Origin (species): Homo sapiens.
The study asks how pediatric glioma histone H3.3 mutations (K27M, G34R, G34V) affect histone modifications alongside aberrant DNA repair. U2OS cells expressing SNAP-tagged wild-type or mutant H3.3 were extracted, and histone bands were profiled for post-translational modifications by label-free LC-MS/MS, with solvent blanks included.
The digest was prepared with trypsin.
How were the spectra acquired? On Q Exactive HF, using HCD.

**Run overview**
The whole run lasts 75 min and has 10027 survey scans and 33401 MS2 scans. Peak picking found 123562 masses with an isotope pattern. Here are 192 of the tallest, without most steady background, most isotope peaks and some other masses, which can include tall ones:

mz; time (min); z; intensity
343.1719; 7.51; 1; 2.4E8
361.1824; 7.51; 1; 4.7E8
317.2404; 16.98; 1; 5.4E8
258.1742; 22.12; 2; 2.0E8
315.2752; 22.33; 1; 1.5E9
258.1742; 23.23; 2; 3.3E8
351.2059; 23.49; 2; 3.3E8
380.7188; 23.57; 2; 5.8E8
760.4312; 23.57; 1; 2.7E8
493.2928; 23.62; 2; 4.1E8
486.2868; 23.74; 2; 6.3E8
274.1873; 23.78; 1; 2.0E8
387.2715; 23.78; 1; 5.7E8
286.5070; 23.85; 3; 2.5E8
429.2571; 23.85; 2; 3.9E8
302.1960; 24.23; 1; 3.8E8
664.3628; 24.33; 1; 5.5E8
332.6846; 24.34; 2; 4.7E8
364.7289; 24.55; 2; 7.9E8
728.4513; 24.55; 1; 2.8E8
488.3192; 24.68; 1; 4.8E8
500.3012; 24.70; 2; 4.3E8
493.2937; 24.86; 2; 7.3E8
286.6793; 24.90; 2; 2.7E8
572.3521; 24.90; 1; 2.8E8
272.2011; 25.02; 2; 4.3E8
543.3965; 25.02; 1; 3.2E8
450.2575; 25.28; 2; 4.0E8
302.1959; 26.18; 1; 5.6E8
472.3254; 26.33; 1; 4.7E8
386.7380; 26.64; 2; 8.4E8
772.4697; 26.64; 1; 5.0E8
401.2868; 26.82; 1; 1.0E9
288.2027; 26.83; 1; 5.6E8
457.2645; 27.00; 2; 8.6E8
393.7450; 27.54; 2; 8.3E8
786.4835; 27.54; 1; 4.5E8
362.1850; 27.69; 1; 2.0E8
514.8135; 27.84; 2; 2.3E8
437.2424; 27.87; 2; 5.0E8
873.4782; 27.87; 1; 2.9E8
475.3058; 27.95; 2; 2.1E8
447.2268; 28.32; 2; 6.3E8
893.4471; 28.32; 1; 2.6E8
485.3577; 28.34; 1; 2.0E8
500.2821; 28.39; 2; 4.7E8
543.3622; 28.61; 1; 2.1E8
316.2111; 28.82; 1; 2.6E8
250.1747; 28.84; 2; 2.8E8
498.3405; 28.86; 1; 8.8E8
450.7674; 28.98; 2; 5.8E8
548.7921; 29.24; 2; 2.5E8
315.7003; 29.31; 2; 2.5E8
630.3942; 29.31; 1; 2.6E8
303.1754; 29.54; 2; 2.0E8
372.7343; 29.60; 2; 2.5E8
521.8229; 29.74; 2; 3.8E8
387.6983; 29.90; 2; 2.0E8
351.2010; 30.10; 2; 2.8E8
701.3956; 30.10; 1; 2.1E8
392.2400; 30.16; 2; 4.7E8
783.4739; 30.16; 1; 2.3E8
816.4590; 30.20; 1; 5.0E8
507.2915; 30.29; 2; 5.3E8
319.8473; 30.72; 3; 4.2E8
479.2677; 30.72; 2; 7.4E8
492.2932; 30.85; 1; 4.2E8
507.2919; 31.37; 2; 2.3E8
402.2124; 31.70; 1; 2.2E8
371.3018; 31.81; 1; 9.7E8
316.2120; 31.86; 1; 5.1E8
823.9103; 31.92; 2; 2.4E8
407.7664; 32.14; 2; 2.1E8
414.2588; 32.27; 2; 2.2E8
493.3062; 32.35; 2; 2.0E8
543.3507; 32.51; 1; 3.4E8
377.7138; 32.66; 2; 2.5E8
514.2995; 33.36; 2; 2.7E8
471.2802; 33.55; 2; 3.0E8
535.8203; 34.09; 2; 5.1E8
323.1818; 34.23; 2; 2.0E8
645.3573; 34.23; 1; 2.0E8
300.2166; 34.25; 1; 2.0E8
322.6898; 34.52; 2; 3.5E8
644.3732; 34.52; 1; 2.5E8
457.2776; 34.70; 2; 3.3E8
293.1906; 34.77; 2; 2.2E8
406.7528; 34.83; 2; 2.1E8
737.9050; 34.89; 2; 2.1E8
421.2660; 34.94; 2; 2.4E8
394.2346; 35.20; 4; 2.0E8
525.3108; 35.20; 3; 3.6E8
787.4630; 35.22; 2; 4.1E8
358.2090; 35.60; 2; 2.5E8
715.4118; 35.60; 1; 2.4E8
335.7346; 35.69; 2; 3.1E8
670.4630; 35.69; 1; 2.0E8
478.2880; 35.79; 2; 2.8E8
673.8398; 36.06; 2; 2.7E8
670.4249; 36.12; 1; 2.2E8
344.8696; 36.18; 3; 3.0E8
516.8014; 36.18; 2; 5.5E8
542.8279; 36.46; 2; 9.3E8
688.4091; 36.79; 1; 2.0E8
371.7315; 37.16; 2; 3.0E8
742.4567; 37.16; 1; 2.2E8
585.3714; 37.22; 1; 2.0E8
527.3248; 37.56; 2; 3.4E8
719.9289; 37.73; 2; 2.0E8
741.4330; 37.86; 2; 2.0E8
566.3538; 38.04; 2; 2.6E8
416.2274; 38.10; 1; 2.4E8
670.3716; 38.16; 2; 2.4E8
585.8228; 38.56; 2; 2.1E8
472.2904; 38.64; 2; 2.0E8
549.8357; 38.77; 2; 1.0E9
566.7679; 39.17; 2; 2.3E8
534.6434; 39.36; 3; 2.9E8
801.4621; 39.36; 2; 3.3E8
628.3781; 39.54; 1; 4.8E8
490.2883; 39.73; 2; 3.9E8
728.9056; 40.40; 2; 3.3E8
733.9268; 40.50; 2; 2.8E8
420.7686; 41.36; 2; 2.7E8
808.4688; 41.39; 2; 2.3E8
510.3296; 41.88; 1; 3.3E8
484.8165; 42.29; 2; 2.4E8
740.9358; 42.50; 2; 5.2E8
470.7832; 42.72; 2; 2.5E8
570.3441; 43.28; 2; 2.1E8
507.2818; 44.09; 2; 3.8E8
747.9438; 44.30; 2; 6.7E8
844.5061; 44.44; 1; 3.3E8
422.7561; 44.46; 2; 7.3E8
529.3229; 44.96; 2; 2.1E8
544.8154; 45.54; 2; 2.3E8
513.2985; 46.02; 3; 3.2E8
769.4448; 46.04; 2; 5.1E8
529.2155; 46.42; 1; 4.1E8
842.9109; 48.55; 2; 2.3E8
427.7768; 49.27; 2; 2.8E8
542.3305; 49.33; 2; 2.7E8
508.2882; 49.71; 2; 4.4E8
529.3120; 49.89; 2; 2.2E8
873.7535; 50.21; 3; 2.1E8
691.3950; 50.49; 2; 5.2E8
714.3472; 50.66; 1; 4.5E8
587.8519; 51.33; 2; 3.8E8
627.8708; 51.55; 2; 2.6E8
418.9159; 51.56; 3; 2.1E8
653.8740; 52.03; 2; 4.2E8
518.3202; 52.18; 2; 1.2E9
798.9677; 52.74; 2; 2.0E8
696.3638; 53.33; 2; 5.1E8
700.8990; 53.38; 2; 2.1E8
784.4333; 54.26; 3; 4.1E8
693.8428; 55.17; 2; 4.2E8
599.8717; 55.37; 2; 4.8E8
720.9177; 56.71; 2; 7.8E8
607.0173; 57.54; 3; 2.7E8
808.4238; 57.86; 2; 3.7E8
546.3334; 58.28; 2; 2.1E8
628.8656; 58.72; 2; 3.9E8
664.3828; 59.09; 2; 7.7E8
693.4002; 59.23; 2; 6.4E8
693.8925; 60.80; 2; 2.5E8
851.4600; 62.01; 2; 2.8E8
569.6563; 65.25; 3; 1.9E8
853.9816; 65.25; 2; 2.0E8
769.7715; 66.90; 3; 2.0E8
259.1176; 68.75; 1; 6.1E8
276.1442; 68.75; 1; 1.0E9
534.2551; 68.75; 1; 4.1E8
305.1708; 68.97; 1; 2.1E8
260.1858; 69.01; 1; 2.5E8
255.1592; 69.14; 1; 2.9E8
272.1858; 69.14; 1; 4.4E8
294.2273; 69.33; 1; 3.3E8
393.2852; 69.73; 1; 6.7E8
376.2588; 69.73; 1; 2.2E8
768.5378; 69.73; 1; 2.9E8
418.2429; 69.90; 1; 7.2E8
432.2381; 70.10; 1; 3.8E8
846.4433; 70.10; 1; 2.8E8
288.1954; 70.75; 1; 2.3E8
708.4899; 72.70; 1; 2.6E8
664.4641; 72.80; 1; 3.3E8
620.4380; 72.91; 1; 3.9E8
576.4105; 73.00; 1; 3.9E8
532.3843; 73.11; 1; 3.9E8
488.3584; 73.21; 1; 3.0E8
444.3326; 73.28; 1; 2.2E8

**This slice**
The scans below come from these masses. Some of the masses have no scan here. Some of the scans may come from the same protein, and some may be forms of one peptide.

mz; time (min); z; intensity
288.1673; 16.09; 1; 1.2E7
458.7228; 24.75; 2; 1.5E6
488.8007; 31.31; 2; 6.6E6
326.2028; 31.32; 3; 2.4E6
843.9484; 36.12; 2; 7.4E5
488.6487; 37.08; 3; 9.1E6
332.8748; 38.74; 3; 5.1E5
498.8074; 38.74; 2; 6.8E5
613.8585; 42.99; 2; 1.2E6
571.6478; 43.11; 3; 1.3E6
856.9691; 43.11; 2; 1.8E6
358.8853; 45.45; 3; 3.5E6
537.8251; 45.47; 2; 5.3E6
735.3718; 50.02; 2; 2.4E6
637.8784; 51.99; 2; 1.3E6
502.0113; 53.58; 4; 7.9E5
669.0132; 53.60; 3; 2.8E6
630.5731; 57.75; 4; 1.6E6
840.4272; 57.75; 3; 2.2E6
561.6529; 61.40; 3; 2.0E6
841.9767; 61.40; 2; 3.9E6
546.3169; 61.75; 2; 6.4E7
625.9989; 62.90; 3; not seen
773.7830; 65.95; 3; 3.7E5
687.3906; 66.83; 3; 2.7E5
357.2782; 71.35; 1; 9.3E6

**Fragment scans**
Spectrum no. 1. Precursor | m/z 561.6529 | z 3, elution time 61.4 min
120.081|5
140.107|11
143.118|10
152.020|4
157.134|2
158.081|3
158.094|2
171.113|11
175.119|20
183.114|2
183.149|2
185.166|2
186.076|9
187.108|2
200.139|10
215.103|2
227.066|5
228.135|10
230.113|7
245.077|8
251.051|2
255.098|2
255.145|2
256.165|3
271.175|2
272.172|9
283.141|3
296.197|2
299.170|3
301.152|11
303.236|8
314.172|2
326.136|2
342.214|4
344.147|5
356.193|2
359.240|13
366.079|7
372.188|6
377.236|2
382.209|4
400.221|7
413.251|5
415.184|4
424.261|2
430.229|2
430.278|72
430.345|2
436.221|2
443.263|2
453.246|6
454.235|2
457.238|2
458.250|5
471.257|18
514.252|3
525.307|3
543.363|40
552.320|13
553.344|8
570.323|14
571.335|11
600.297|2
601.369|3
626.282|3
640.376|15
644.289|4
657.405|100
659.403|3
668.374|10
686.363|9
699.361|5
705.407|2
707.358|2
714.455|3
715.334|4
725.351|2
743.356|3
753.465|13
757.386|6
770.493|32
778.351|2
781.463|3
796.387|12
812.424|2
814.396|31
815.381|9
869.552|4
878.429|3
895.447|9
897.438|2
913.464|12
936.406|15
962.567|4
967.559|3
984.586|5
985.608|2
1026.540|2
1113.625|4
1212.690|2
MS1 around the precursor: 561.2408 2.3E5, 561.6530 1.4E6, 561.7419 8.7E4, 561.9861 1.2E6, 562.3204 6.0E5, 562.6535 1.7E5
Ions assigned:
- y1, 175.12
- y2, 359.24
- y3, 430.28
- y4, 543.36
- y5, 657.41
- y6, 770.49
- y7, 869.55
- y8, 984.59
- y9, 1113.63
- y10, 1212.69
- b2, 171.11
- b4, 400.22
- b5, 471.26
- b6, 570.32
- b7, 699.36
- b8, 814.40
- b9, 913.46
- b10, 1026.54
- y1-NH3, 158.09
- y2-NH3, 342.21
- y3-NH3, 413.25
- y5-NH3, 640.38
- y6-NH3, 753.47
- y6-NH3 2+, 377.24
- y8-NH3, 967.56
- b4-H2O, 382.21
- b5-H2O, 453.25
- b5-NH3, 454.24
- b6-H2O, 552.32
- b8-H2O, 796.39
- b9-H2O, 895.45
- a2, 143.12
- a5, 443.26
- int. DV-CO, 187.11
- int. LN-CO, 200.14
- int. DV, 215.10
- int. ED-H2O, 227.07
- int. LN, 228.14
- int. TQ, 230.11
- int. ED, 245.08
- int. AK[Propionyl], 256.17
- int. ATQ-H2O, 283.14
- int. QAV, 299.17
- int. ATQ, 301.15
- int. VED-H2O, 326.14
- int. VED, 344.15
- int. ATQA, 372.19
- int. AVED, 415.18
Likeliest peptide: VATQAVEDVLNIAK[Propionyl]R
Conf.: 90%

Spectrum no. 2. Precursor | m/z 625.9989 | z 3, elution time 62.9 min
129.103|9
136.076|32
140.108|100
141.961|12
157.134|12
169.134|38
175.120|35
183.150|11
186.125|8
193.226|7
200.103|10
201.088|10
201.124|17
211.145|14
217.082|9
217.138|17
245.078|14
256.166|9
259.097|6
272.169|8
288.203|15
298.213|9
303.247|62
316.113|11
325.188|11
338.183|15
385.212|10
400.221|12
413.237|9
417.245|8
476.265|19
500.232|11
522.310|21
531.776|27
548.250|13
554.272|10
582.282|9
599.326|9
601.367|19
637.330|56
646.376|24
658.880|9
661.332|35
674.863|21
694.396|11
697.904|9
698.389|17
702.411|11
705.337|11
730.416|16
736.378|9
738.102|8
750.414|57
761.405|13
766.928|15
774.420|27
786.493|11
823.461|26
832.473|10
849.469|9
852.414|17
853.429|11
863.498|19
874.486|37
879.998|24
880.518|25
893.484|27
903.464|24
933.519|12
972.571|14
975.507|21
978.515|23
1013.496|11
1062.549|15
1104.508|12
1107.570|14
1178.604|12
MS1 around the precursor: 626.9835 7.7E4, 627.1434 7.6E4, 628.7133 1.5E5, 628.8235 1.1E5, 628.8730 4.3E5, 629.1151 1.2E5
Ions assigned:
- y1, 175.12
- y2, 338.18
- y3, 522.31
- y4, 637.33
- y5, 750.41
- y6, 863.50
- y7, 978.52
- y8, 1107.57
- y9, 1178.60
- b2, 201.12
- b4, 400.22
- b6, 599.33
- b7, 698.39
- b10, 1013.50
- b6-NH3, 582.28
- b14-NH3 2+, 761.41
- int. AED, 316.11
- Imm-Y, 136.08
Likeliest peptide: LSAQAQVAEDILDK[Propionyl]YR
Conf.: 90%

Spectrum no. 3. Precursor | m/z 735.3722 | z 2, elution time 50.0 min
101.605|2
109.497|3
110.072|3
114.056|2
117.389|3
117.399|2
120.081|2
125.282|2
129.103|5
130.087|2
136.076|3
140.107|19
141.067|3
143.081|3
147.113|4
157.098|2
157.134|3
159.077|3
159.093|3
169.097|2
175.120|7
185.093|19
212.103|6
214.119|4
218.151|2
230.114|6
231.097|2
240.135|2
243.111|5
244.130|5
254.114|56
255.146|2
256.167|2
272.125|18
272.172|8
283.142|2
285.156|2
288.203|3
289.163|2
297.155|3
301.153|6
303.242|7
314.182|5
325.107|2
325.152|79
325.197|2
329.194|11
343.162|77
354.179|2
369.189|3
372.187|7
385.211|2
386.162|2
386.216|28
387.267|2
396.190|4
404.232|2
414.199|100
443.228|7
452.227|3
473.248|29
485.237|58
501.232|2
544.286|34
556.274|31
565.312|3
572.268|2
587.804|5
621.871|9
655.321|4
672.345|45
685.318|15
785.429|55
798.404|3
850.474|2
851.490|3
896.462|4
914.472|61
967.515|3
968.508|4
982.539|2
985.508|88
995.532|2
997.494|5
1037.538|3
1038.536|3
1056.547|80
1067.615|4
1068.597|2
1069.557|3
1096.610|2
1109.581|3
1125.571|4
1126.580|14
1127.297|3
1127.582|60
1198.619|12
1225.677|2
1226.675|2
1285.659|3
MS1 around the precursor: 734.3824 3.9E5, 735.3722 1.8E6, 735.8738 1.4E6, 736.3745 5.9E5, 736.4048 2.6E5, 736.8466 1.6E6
Ions assigned:
- y1, 175.12
- y2, 272.17
- y3, 329.19
- y4, 386.22
- y5, 473.25
- y6, 544.29
- y7, 672.35
- y8, 785.43
- y9, 914.47
- y10, 985.51
- y11, 1056.55
- y12, 1127.58
- y13, 1198.62
- y14, 1285.66
- b1, 114.06
- b2, 185.09
- b3, 272.13
- b4, 343.16
- b5, 414.20
- b6, 485.24
- b7, 556.27
- b8, 685.32
- b9, 798.40
- b11, 997.49
- y2-NH3, 255.15
- y4-NH3, 369.19
- y7-NH3, 655.32
- y9-H2O, 896.46
- y11-H2O, 1038.54
- y12-H2O, 1109.58
- b3-H2O, 254.11
- b4-H2O, 325.15
- b5-H2O, 396.19
- a2, 157.10
- a3, 244.13
- int. AS-H2O, 141.07
- int. AA, 143.08
- int. AS, 159.08
- int. GGP, 212.10
- int. AAA, 214.12
- int. ASA, 230.11
- int. AAAA, 285.16
- int. ASAA, 301.15
- int. AAEL, 385.21
Likeliest peptide: [Acetyl]-AASAAAAELQASGGPR
Conf.: 99%

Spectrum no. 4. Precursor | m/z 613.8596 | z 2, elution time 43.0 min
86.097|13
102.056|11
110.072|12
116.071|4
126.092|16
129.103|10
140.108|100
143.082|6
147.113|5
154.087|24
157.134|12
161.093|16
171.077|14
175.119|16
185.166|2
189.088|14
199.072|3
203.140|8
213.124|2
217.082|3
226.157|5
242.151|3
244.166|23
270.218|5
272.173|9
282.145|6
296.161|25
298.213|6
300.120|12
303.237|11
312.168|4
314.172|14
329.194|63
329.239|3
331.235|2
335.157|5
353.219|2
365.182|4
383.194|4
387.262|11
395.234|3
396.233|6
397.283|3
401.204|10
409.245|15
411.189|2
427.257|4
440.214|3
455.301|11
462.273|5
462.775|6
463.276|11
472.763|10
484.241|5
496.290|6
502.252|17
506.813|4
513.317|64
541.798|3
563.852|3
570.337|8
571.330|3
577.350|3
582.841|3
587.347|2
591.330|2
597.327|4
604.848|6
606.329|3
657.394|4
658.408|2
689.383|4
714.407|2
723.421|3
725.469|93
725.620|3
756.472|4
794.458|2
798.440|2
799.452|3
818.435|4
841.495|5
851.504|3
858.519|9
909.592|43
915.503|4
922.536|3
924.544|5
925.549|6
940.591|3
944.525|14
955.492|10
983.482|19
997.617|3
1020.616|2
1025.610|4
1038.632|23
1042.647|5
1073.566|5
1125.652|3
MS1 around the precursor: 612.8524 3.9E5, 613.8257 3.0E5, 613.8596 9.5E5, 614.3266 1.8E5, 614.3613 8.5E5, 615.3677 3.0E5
Ions assigned:
- y1, 175.12
- y2, 272.17
- y3, 329.19
- y4, 513.32
- y6, 725.47
- y7, 909.59
- y7 2+, 455.30
- y8, 1038.63
- b2, 189.09
- b4, 502.25
- b6, 714.41
- y3-NH3, 312.17
- y4-NH3, 496.29
- y8-H2O, 1020.62
- b2-H2O, 171.08
- b3-H2O, 300.12
- b4-H2O, 484.24
- b5-H2O, 597.33
- a2, 161.09
- int. SE-H2O, 199.07
- int. SE, 217.08
- int. K[Propionyl]G, 242.15
- int. K[Propionyl]L-CO, 270.22
- int. EK[Propionyl]-H2O, 296.16
- int. K[Propionyl]L, 298.21
- int. EK[Propionyl], 314.17
- int. SEK[Propionyl]-H2O, 383.19
- int. K[Propionyl]LV, 397.28
- int. SEK[Propionyl], 401.20
- int. EK[Propionyl]L-H2O, 409.25
- int. EK[Propionyl]L, 427.26
- Imm-L/I, 86.10
- Imm-E, 102.06
Likeliest peptide: TSEK[Propionyl]LVK[Propionyl]GPR
Conf.: 90%

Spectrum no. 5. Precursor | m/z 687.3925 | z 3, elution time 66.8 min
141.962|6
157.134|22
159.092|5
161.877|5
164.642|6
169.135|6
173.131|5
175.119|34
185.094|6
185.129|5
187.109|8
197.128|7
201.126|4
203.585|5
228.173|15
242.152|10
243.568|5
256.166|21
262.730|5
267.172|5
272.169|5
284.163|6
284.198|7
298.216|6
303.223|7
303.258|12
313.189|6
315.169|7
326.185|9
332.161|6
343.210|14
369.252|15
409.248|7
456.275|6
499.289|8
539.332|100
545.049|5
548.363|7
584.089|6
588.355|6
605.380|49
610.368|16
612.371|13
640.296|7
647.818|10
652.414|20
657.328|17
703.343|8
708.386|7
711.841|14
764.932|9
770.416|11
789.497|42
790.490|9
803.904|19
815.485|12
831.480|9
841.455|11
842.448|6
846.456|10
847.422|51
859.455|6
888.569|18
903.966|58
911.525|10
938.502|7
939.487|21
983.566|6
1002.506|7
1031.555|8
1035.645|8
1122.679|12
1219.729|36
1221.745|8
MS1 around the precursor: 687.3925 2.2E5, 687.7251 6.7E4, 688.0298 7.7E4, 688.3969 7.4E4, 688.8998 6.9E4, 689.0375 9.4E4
Ions assigned:
- y1, 175.12
- y4, 548.36
- y5, 605.38
- y6, 789.50
- y7, 888.57
- y8, 1035.65
- y9, 1122.68
- y10, 1219.73
- y10 2+, 610.37
- b2, 185.13
- b6, 657.33
- b7, 770.42
- b8, 841.46
- b9, 938.50
- y5-NH3, 588.36
- b6-NH3, 640.30
- a2, 157.13
- int. PSF, 332.16
Likeliest peptide: LAETQNIAPSFVK[Propionyl]GFLLR
Conf.: 90%

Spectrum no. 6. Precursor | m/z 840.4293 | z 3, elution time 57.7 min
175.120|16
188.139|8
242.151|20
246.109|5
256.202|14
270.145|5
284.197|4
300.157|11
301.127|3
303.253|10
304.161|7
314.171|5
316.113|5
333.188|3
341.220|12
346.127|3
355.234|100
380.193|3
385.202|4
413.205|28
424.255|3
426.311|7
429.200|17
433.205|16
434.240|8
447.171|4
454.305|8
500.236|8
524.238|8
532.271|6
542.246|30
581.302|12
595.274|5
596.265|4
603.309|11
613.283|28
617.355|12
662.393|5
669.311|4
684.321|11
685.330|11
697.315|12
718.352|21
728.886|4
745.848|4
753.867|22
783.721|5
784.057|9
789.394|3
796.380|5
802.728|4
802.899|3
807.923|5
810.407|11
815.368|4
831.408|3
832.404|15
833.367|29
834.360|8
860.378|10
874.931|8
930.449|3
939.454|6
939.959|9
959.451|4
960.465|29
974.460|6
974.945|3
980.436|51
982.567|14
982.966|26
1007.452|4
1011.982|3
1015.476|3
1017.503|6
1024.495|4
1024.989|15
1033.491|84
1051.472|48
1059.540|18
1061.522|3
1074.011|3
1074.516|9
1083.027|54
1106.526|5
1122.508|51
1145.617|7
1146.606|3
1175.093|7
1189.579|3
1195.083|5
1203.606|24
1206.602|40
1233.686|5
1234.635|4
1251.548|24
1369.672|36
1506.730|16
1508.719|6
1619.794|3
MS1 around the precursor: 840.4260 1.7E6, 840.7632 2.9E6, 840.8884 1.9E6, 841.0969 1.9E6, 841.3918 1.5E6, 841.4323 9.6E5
Ions assigned:
- y1, 175.12
- y3, 333.19
- y4, 434.24
- y5, 581.30
- y6, 718.35
- y7, 832.40
- y8, 960.47
- y9, 1059.54
- y10, 1206.60
- y11, 1369.67
- y11 2+, 685.33
- y12, 1506.73
- y12 2+, 753.87
- y13, 1619.79
- y13 2+, 810.41
- y14 2+, 874.93
- y15 2+, 939.45
- y16 2+, 982.97
- y17 2+, 1033.49
- y18 2+, 1083.03
- y19 2+, 1175.09
- y20 2+, 1203.61
- b3, 355.23
- b4, 454.31
- y7-NH3, 815.37
- y10-NH3, 1189.58
- y15-H2O 2+, 930.45
- y16-NH3 2+, 974.46
- y17-H2O 2+, 1024.50
- y17-NH3 2+, 1024.99
- y18-H2O 2+, 1074.01
- y18-NH3 2+, 1074.52
- y20-NH3 2+, 1195.08
- a4, 426.31
- int. GK[Propionyl], 242.15
- int. K[Propionyl]V-CO, 256.20
- int. K[Propionyl]V, 284.20
- int. GK[Propionyl]V, 341.22
- int. SEE, 346.13
- int. ELH, 380.19
- int. TSEE, 447.17
- y15 2+ iso1, 939.96
Likeliest peptide: IGK[Propionyl]VTSEELHYFVQNHFTSAR
Conf.: 90%

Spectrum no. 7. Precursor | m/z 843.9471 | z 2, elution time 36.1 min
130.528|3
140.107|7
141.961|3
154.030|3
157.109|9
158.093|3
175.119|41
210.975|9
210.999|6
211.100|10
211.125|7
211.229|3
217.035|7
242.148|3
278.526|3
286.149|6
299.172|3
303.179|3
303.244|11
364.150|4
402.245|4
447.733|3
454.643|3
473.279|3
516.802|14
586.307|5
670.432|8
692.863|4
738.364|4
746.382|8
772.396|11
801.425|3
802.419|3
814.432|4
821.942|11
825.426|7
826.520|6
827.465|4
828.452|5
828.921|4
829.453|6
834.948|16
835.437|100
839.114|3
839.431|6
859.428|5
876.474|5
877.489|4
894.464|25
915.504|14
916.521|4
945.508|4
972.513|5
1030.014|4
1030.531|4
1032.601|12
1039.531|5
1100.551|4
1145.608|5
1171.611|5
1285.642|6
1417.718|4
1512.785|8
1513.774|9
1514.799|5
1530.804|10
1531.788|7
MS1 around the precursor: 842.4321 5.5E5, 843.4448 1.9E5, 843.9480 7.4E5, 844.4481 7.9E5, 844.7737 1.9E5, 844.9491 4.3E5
Ions assigned:
- y1, 175.12
- y2, 303.18
- y3, 402.25
- y8, 915.50
- y10, 1145.61
- y13, 1530.80
- b6, 772.40
- b7, 859.43
- b8, 972.51
- b10, 1171.61
- b10 2+, 586.31
- b11, 1285.64
- b12 2+, 692.86
- b13, 1512.79
- y1-H2O, 157.11
- y1-NH3, 158.09
- y2-NH3, 286.15
- y13-NH3, 1513.77
- precursor-H2O 2+, 834.95
- precursor-NH3 2+, 835.44
- int. NK[Propionyl], 299.17
Likeliest peptide: RNK[Propionyl]STESLQANVQR
Conf.: 85%

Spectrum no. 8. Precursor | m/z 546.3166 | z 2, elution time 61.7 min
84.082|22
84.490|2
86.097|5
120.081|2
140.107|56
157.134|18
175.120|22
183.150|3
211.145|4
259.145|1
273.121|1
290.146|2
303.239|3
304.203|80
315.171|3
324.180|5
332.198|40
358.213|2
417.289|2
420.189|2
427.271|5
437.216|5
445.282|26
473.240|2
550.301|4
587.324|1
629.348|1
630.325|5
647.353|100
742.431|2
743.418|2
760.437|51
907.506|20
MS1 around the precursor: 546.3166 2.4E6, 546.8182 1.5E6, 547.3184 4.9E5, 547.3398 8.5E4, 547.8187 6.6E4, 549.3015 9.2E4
Ions assigned:
- y1, 175.12
- y2, 290.15
- y3, 437.22
- y4, 550.30
- y5, 647.35
- y5 2+, 324.18
- y6, 760.44
- y7, 907.51
- b2, 332.20
- b3, 445.28
- y2-NH3, 273.12
- y3-NH3, 420.19
- y5-H2O, 629.35
- y5-NH3, 630.33
- y6-H2O, 742.43
- y6-NH3, 743.42
- b2-NH3, 315.17
- b3-H2O, 427.27
- a1, 157.13
- a2, 304.20
- a3, 417.29
- int. LP-CO, 183.15
- int. LP, 211.15
- int. FLP, 358.21
- int. PLFD, 473.24
- Imm-L/I, 86.10
- Imm-F, 120.08
Likeliest peptide: K[Propionyl]FLPLFDR
Conf.: 90%

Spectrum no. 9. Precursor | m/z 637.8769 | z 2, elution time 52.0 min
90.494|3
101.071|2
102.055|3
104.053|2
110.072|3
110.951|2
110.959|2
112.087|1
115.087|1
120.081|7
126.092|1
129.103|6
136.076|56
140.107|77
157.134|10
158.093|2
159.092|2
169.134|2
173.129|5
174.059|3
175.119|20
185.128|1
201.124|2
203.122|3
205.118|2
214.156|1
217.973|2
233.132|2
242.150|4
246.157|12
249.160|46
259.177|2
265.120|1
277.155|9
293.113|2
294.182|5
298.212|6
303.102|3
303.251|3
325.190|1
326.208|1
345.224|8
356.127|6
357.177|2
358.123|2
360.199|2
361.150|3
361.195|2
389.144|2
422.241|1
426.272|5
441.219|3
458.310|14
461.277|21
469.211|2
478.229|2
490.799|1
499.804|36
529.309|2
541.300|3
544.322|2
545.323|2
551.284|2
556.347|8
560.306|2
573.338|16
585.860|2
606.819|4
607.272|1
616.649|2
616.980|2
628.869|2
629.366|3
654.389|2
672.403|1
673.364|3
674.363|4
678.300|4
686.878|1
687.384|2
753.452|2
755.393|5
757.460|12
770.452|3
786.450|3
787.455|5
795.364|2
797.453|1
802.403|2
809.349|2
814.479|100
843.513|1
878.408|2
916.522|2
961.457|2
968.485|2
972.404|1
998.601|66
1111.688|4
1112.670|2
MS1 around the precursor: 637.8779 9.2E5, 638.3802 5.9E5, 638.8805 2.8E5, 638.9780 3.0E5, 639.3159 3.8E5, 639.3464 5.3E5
Ions assigned:
- y1, 175.12
- y2, 246.16
- y3, 345.22
- y4, 458.31
- y5, 573.34
- y6, 757.46
- y7, 814.48
- y8, 998.60
- y8 2+, 499.80
- y9, 1111.69
- y9 2+, 556.35
- b2, 277.16
- b3, 461.28
- y1-NH3, 158.09
- y7-NH3, 797.45
- y8-H2O 2+, 490.80
- a2, 249.16
- precursor-H2O 2+, 628.87
- precursor-NH3 2+, 629.37
- int. K[Propionyl]G-CO, 214.16
- int. K[Propionyl]G, 242.15
- int. LK[Propionyl], 298.21
- int. GK[Propionyl]D, 357.18
- int. K[Propionyl]GK[Propionyl], 426.27
- int. K[Propionyl]GK[Propionyl]D, 541.30
- Imm-R-NH3, 112.09
- Imm-Y, 136.08
Likeliest peptide: YLK[Propionyl]GK[Propionyl]DLVAR
Conf.: 90%

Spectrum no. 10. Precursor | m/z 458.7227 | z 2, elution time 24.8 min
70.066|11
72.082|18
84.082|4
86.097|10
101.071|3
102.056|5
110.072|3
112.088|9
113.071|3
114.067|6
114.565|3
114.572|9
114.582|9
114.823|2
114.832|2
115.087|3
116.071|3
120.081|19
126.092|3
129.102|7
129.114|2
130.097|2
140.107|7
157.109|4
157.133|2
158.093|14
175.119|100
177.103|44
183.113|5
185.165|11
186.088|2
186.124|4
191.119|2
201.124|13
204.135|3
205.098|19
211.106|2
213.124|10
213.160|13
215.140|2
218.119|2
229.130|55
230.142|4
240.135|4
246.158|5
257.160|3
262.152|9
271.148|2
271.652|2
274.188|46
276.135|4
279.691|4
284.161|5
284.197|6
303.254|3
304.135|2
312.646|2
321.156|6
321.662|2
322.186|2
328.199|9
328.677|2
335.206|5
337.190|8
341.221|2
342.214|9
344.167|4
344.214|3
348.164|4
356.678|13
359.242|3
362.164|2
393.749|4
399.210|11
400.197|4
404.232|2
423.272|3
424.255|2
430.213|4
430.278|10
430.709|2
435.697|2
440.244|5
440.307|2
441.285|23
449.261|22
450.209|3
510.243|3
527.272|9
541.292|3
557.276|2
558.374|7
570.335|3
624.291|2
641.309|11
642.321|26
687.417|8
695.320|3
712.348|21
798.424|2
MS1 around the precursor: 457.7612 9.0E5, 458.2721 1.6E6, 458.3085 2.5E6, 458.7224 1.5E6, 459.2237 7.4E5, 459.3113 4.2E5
Ions assigned:
- y1, 175.12
- y2, 262.15
- y3, 399.21
- y4, 527.27
- y5, 641.31
- y5 2+, 321.16
- y6, 712.35
- y6 2+, 356.68
- y7 2+, 430.21
- b2, 205.10
- b3, 276.14
- y1-H2O, 157.11
- y1-NH3, 158.09
- y4-NH3, 510.24
- y5-NH3, 624.29
- y5-NH3 2+, 312.65
- y6-NH3, 695.32
- y6-NH3 2+, 348.16
- a2, 177.10
- precursor-NH3 2+, 450.21
- Imm-Q, 101.07
- Imm-H, 110.07
- Imm-R-NH3, 112.09
- Imm-F, 120.08
- Imm-R, 129.11
Likeliest peptide: GFANQHSR
Conf.: 99%

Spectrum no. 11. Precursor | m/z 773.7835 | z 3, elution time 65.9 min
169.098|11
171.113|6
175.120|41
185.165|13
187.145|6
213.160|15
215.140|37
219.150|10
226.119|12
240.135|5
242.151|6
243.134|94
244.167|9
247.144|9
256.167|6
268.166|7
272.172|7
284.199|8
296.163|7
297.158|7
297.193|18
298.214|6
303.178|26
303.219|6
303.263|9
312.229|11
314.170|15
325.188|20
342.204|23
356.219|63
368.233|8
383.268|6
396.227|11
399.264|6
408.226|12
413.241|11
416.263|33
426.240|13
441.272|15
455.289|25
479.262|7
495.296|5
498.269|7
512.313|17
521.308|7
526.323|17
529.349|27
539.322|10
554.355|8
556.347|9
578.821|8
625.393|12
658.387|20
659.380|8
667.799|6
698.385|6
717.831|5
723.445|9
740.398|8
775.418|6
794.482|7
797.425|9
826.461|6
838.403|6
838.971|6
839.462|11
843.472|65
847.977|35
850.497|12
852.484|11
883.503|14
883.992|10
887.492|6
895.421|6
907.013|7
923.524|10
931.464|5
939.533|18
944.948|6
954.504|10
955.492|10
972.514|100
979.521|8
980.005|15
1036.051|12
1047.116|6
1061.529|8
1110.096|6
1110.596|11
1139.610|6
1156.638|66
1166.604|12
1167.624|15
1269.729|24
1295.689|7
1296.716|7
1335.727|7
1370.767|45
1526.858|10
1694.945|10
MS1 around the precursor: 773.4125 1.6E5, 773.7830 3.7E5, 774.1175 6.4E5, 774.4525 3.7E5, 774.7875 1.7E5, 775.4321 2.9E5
Ions assigned:
- y1, 175.12
- y2, 303.18
- y3, 416.26
- y4, 529.35
- y5, 658.39
- y7, 843.47
- y8, 972.51
- y9, 1156.64
- y9 2+, 578.82
- y10, 1269.73
- y11, 1370.77
- y13, 1526.86
- y15, 1694.95
- y15 2+, 847.98
- y16 2+, 883.50
- b2, 243.13
- b3, 356.22
- b4, 455.29
- b5, 554.36
- b6, 625.39
- b9, 850.50
- y8-H2O, 954.50
- y8-NH3, 955.49
- y9-NH3, 1139.61
- y15-H2O 2+, 838.97
- y15-NH3 2+, 839.46
- b17-NH3 2+, 887.49
- a2, 215.14
- int. AP, 169.10
- int. VA, 171.11
- int. LV-CO, 185.17
- int. LV, 213.16
- int. PAG, 226.12
- int. APA, 240.14
- int. LQ, 242.15
- int. VAP, 268.17
- int. K[Propionyl]E-H2O, 296.16
- int. APAG, 297.16
- int. LK[Propionyl], 298.21
- int. LVV, 312.23
- int. K[Propionyl]E, 314.17
- int. PAGV, 325.19
- int. ELV, 342.20
- int. LVVA, 383.27
- int. TLK[Propionyl], 399.26
- int. ELVV, 441.27
- int. PAGVTL, 539.32
Likeliest peptide: IELVVAPAGVTLK[Propionyl]EANEILQR
Conf.: 90%

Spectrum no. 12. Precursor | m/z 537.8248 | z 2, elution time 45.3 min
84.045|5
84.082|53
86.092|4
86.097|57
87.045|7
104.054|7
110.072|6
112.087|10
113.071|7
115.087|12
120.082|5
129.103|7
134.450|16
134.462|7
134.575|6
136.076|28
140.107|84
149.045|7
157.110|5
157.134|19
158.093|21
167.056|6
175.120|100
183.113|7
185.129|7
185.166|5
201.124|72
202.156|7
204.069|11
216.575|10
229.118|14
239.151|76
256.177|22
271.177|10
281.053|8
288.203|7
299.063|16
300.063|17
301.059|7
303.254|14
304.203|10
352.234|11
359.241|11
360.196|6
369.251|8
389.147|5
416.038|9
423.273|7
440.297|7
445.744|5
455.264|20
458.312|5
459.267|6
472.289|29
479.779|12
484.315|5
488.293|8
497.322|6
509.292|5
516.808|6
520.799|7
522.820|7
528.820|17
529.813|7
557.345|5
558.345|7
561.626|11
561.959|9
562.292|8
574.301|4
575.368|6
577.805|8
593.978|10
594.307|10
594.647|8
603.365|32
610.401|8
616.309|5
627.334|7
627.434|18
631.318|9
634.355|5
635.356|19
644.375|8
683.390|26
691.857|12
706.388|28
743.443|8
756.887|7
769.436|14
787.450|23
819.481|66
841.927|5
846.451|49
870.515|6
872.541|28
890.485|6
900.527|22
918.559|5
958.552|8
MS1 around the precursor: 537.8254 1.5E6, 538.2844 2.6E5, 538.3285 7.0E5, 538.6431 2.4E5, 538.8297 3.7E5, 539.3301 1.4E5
Ions assigned:
- y1, 175.12
- y2, 288.20
- y4, 472.29
- y5, 635.36
- y6, 706.39
- y7, 819.48
- y8 2+, 488.29
- b2, 256.18
- b4, 440.30
- b5, 603.37
- b7, 787.45
- b8, 900.53
- y1-H2O, 157.11
- y1-NH3, 158.09
- y2-NH3, 271.18
- y4-NH3, 455.26
- y8-NH3, 958.55
- y8-NH3 2+, 479.78
- b2-NH3, 239.15
- b3-NH3, 352.23
- b4-NH3, 423.27
- b6-NH3, 683.39
- b7-H2O, 769.44
- a5, 575.37
- a8, 872.54
- precursor-H2O 2+, 528.82
- int. IA-CO, 157.13
- int. SL-H2O, 183.11
- int. IA, 185.13
- int. SL, 201.12
- Imm-L/I, 86.10
- Imm-R-NH3, 112.09
- Imm-Y, 136.08
Likeliest peptide: VRIAYPSLR
Conf.: 99%

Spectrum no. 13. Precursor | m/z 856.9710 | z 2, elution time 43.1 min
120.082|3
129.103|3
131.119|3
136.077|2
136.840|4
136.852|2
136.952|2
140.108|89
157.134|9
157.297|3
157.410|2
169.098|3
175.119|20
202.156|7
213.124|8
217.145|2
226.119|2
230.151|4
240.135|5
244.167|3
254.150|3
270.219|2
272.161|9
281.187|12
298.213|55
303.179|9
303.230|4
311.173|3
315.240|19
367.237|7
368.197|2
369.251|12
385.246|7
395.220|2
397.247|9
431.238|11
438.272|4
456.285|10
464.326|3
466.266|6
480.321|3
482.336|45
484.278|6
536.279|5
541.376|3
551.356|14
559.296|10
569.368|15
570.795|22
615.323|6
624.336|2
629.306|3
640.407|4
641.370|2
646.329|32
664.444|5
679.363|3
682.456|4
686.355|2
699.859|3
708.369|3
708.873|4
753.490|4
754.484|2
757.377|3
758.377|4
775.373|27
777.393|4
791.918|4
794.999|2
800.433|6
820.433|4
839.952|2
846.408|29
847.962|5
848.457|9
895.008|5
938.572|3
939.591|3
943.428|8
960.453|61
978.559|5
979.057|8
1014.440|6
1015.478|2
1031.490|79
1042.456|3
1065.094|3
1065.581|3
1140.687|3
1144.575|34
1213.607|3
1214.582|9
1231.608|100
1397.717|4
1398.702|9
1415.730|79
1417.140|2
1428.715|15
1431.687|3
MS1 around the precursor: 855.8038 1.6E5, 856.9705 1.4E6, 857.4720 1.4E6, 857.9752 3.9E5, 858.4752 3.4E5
Ions assigned:
- y1, 175.12
- y2, 303.18
- y3, 431.24
- y4, 559.30
- y5, 646.33
- y6, 775.37
- y7, 846.41
- y8, 960.45
- y9, 1031.49
- y10, 1144.58
- y11, 1231.61
- y12, 1415.73
- y12 2+, 708.37
- y13 2+, 800.43
- b2, 298.21
- b3, 482.34
- b4, 569.37
- b5, 682.46
- b6, 753.49
- b8, 938.57
- y5-NH3, 629.31
- y8-NH3, 943.43
- y11-H2O, 1213.61
- y11-NH3, 1214.58
- y12-H2O, 1397.72
- y12-NH3, 1398.70
- y12-NH3 2+, 699.86
- y13-NH3 2+, 791.92
- b2-NH3, 281.19
- b3-H2O, 464.33
- b4-H2O, 551.36
- b5-H2O, 664.44
- a2, 270.22
- a4, 541.38
- precursor-H2O 2+, 847.96
- precursor-NH3 2+, 848.46
- int. K[Propionyl]S-CO, 244.17
- int. K[Propionyl]S-H2O, 254.15
- int. K[Propionyl]S, 272.16
- int. K[Propionyl]SL-H2O, 367.24
- int. K[Propionyl]K[Propionyl], 369.25
- int. K[Propionyl]SL, 385.25
- int. K[Propionyl]K[Propionyl]S-H2O, 438.27
- int. K[Propionyl]K[Propionyl]S, 456.29
- y12 2+ iso1, 708.87
Likeliest peptide: LK[Propionyl]K[Propionyl]SLANAESQQQR
Conf.: 90%

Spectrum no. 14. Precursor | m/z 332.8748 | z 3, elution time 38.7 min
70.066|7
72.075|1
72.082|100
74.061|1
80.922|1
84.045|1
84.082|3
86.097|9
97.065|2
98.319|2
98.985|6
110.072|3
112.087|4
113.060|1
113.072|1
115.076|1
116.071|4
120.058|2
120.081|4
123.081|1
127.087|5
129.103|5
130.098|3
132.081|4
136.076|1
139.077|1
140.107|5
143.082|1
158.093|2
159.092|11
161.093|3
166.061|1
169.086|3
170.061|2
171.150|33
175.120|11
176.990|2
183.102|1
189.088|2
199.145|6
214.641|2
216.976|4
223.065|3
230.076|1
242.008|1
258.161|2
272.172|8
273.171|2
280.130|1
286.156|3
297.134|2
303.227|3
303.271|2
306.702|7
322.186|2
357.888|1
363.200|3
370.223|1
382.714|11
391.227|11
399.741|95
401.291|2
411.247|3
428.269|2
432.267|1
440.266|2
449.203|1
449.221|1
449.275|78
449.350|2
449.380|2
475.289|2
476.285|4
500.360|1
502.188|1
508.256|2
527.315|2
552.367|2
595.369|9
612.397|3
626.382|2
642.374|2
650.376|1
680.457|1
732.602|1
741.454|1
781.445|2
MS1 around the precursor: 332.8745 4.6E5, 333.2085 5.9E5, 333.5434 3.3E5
Ions assigned:
- y1, 175.12
- y2, 272.17
- y3, 428.27
- y3 2+, 214.64
- y4, 612.40
- y4 2+, 306.70
- y5 2+, 399.74
- y6 2+, 449.28
- b2, 199.15
- y1-NH3, 158.09
- y3-NH3, 411.25
- y4-NH3, 595.37
- y5-NH3, 781.45
- y5-NH3 2+, 391.23
- a2, 171.15
- int. VW-CO, 258.16
- int. VW, 286.16
- int. WK[Propionyl]R, 527.32
- int. VWK[Propionyl]R, 626.38
- Imm-P, 70.07
- Imm-V, 72.08
- Imm-R-NH3, 112.09
- Imm-W, 159.09
Likeliest peptide: VVWK[Propionyl]RPR
Conf.: 90%

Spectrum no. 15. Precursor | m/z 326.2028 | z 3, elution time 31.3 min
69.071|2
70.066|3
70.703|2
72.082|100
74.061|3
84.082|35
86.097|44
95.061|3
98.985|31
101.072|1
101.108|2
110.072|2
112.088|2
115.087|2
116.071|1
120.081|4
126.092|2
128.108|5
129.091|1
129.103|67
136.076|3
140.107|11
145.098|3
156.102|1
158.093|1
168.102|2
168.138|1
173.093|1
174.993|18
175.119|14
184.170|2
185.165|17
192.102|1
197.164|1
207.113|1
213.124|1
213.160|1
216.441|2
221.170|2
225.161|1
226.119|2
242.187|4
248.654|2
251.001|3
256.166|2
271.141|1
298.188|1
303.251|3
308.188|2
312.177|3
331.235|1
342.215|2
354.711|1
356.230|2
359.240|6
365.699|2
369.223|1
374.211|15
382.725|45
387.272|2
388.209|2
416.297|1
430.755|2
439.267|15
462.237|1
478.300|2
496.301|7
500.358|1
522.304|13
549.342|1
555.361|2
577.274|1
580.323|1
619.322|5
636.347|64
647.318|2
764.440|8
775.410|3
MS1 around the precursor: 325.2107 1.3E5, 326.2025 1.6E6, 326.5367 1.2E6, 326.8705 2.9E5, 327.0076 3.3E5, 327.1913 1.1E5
Ions assigned:
- y1, 175.12
- y2, 359.24
- y3, 522.30
- y4, 636.35
- y5, 764.44
- y5 2+, 382.73
- y6 2+, 439.27
- b2, 213.16
- y1-NH3, 158.09
- y2-NH3, 342.22
- y4-NH3, 619.32
- y5-NH3 2+, 374.21
- y6-NH3 2+, 430.76
- a2, 185.17
- int. IK, 242.19
- int. IKN, 356.23
- int. NYK[Propionyl], 462.24
- Imm-V, 72.08
- Imm-K-NH3, 84.08
- Imm-L/I, 86.10
- Imm-K, 101.11
- Imm-R-NH3, 112.09
- Imm-Y, 136.08
Likeliest peptide: VIKNYK[Propionyl]R
Conf.: 90%

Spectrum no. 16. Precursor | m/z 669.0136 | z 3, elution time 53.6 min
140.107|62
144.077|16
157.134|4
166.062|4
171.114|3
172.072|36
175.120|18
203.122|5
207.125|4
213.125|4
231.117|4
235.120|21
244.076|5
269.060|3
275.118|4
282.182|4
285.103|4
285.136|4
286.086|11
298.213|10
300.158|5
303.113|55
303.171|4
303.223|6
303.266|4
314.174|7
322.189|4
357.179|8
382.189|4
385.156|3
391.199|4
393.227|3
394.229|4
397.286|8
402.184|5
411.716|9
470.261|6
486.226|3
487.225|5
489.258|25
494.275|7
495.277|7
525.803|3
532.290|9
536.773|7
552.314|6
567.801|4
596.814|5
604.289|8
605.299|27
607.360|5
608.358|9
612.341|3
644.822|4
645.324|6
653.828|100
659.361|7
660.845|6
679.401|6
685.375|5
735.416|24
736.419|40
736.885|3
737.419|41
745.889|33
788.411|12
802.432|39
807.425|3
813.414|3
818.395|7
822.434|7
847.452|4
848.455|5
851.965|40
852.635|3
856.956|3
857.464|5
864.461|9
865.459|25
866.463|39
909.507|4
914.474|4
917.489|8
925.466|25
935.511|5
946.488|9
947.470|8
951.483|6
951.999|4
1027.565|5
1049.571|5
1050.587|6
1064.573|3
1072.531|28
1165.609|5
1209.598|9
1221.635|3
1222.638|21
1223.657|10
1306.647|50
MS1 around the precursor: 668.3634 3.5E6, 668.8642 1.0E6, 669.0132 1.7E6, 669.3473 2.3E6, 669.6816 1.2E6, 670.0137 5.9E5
Ions assigned:
- y1, 175.12
- y3, 489.26
- y4, 604.29
- y5, 788.41
- y6, 925.47
- y7, 1072.53
- y7 2+, 536.77
- y8, 1209.60
- y8 2+, 605.30
- y9, 1306.65
- y9 2+, 653.83
- y10 2+, 745.89
- y11 2+, 802.43
- y12 2+, 851.97
- y13 2+, 917.49
- b2, 172.07
- b3, 303.11
- b4, 402.18
- y9-H2O 2+, 644.82
- y10-H2O 2+, 736.89
- b3-H2O, 285.10
- b3-NH3, 286.09
- b4-NH3, 385.16
- a2, 144.08
- a3, 275.12
- int. MV-CO, 203.12
- int. PH-CO, 207.13
- int. MV, 231.12
- int. PH, 235.12
- int. K[Propionyl]P, 282.18
- int. HF, 285.14
- int. LK[Propionyl], 298.21
- int. K[Propionyl]D, 300.16
- int. HK[Propionyl], 322.19
- int. PHF, 382.19
- int. VLK[Propionyl], 397.29
- int. PHFHK[Propionyl]D, 818.40
- y9-H2O 2+ iso1, 645.32
Likeliest peptide: NGMVLK[Propionyl]PHFHK[Propionyl]DWQR
Conf.: 90%

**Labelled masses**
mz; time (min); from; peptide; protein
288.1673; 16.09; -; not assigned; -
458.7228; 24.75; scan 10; GFANQHSR; STK25
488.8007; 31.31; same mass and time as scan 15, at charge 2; VIKNYK[Propionyl]R; MAGEA4 (or a close relative)
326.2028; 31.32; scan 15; VIKNYK[Propionyl]R; MAGEA4 (or a close relative)
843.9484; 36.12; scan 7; RNK[Propionyl]STESLQANVQR; RPL13
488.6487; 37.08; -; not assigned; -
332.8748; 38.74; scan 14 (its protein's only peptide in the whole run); VVWK[Propionyl]RPR; PPM1D (rests on one peptide)
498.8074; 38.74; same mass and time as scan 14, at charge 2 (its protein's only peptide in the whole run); VVWK[Propionyl]RPR; PPM1D (rests on one peptide)
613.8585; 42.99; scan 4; TSEK[Propionyl]LVK[Propionyl]GPR; CTU2
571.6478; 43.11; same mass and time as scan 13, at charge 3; LK[Propionyl]K[Propionyl]SLANAESQQQR; GPN1
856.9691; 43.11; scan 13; LK[Propionyl]K[Propionyl]SLANAESQQQR; GPN1
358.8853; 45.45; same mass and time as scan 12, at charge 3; VRIAYPSLR; MAGEA4
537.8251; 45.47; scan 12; VRIAYPSLR; MAGEA4
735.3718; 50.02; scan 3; [Acetyl]-AASAAAAELQASGGPR; GPN1
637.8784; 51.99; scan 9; YLK[Propionyl]GK[Propionyl]DLVAR; AGRN
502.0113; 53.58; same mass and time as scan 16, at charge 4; NGMVLK[Propionyl]PHFHK[Propionyl]DWQR; RPL13
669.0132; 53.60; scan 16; NGMVLK[Propionyl]PHFHK[Propionyl]DWQR; RPL13
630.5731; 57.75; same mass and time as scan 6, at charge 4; IGK[Propionyl]VTSEELHYFVQNHFTSAR; UQCRC2
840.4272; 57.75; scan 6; IGK[Propionyl]VTSEELHYFVQNHFTSAR; UQCRC2
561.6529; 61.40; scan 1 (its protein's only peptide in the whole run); VATQAVEDVLNIAK[Propionyl]R; NADK2 (rests on one peptide)
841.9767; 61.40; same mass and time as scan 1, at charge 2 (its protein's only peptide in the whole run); VATQAVEDVLNIAK[Propionyl]R; NADK2 (rests on one peptide)
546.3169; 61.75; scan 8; K[Propionyl]FLPLFDR; HSPE1
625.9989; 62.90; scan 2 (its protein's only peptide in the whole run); LSAQAQVAEDILDK[Propionyl]YR; GAPVD1 (rests on one peptide)
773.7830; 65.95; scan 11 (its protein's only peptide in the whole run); IELVVAPAGVTLK[Propionyl]EANEILQR; IMPDH1 (rests on one peptide)
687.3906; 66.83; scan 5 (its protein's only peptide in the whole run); LAETQNIAPSFVK[Propionyl]GFLLR; YME1L1 (rests on one peptide)
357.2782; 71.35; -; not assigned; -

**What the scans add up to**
- Scans 3 and 13: 2 peptides of GPN-loop GTPase 1 (GPN1, Q9HCN4). These scans cover residues 2-17 and 276-289 of its 374 residues.
- Scans 7 and 16: 2 peptides of Large ribosomal subunit protein eL13 (RPL13, P26373). These scans cover residues 6-20 and 103-116 of its 211 residues.
- Scans 12 and 15: 2 peptides of Melanoma-associated antigen 4 (MAGEA4, P43358). These scans cover residues 140-146 and 298-306 of its 317 residues. 1 of the peptides could also come from a close relative.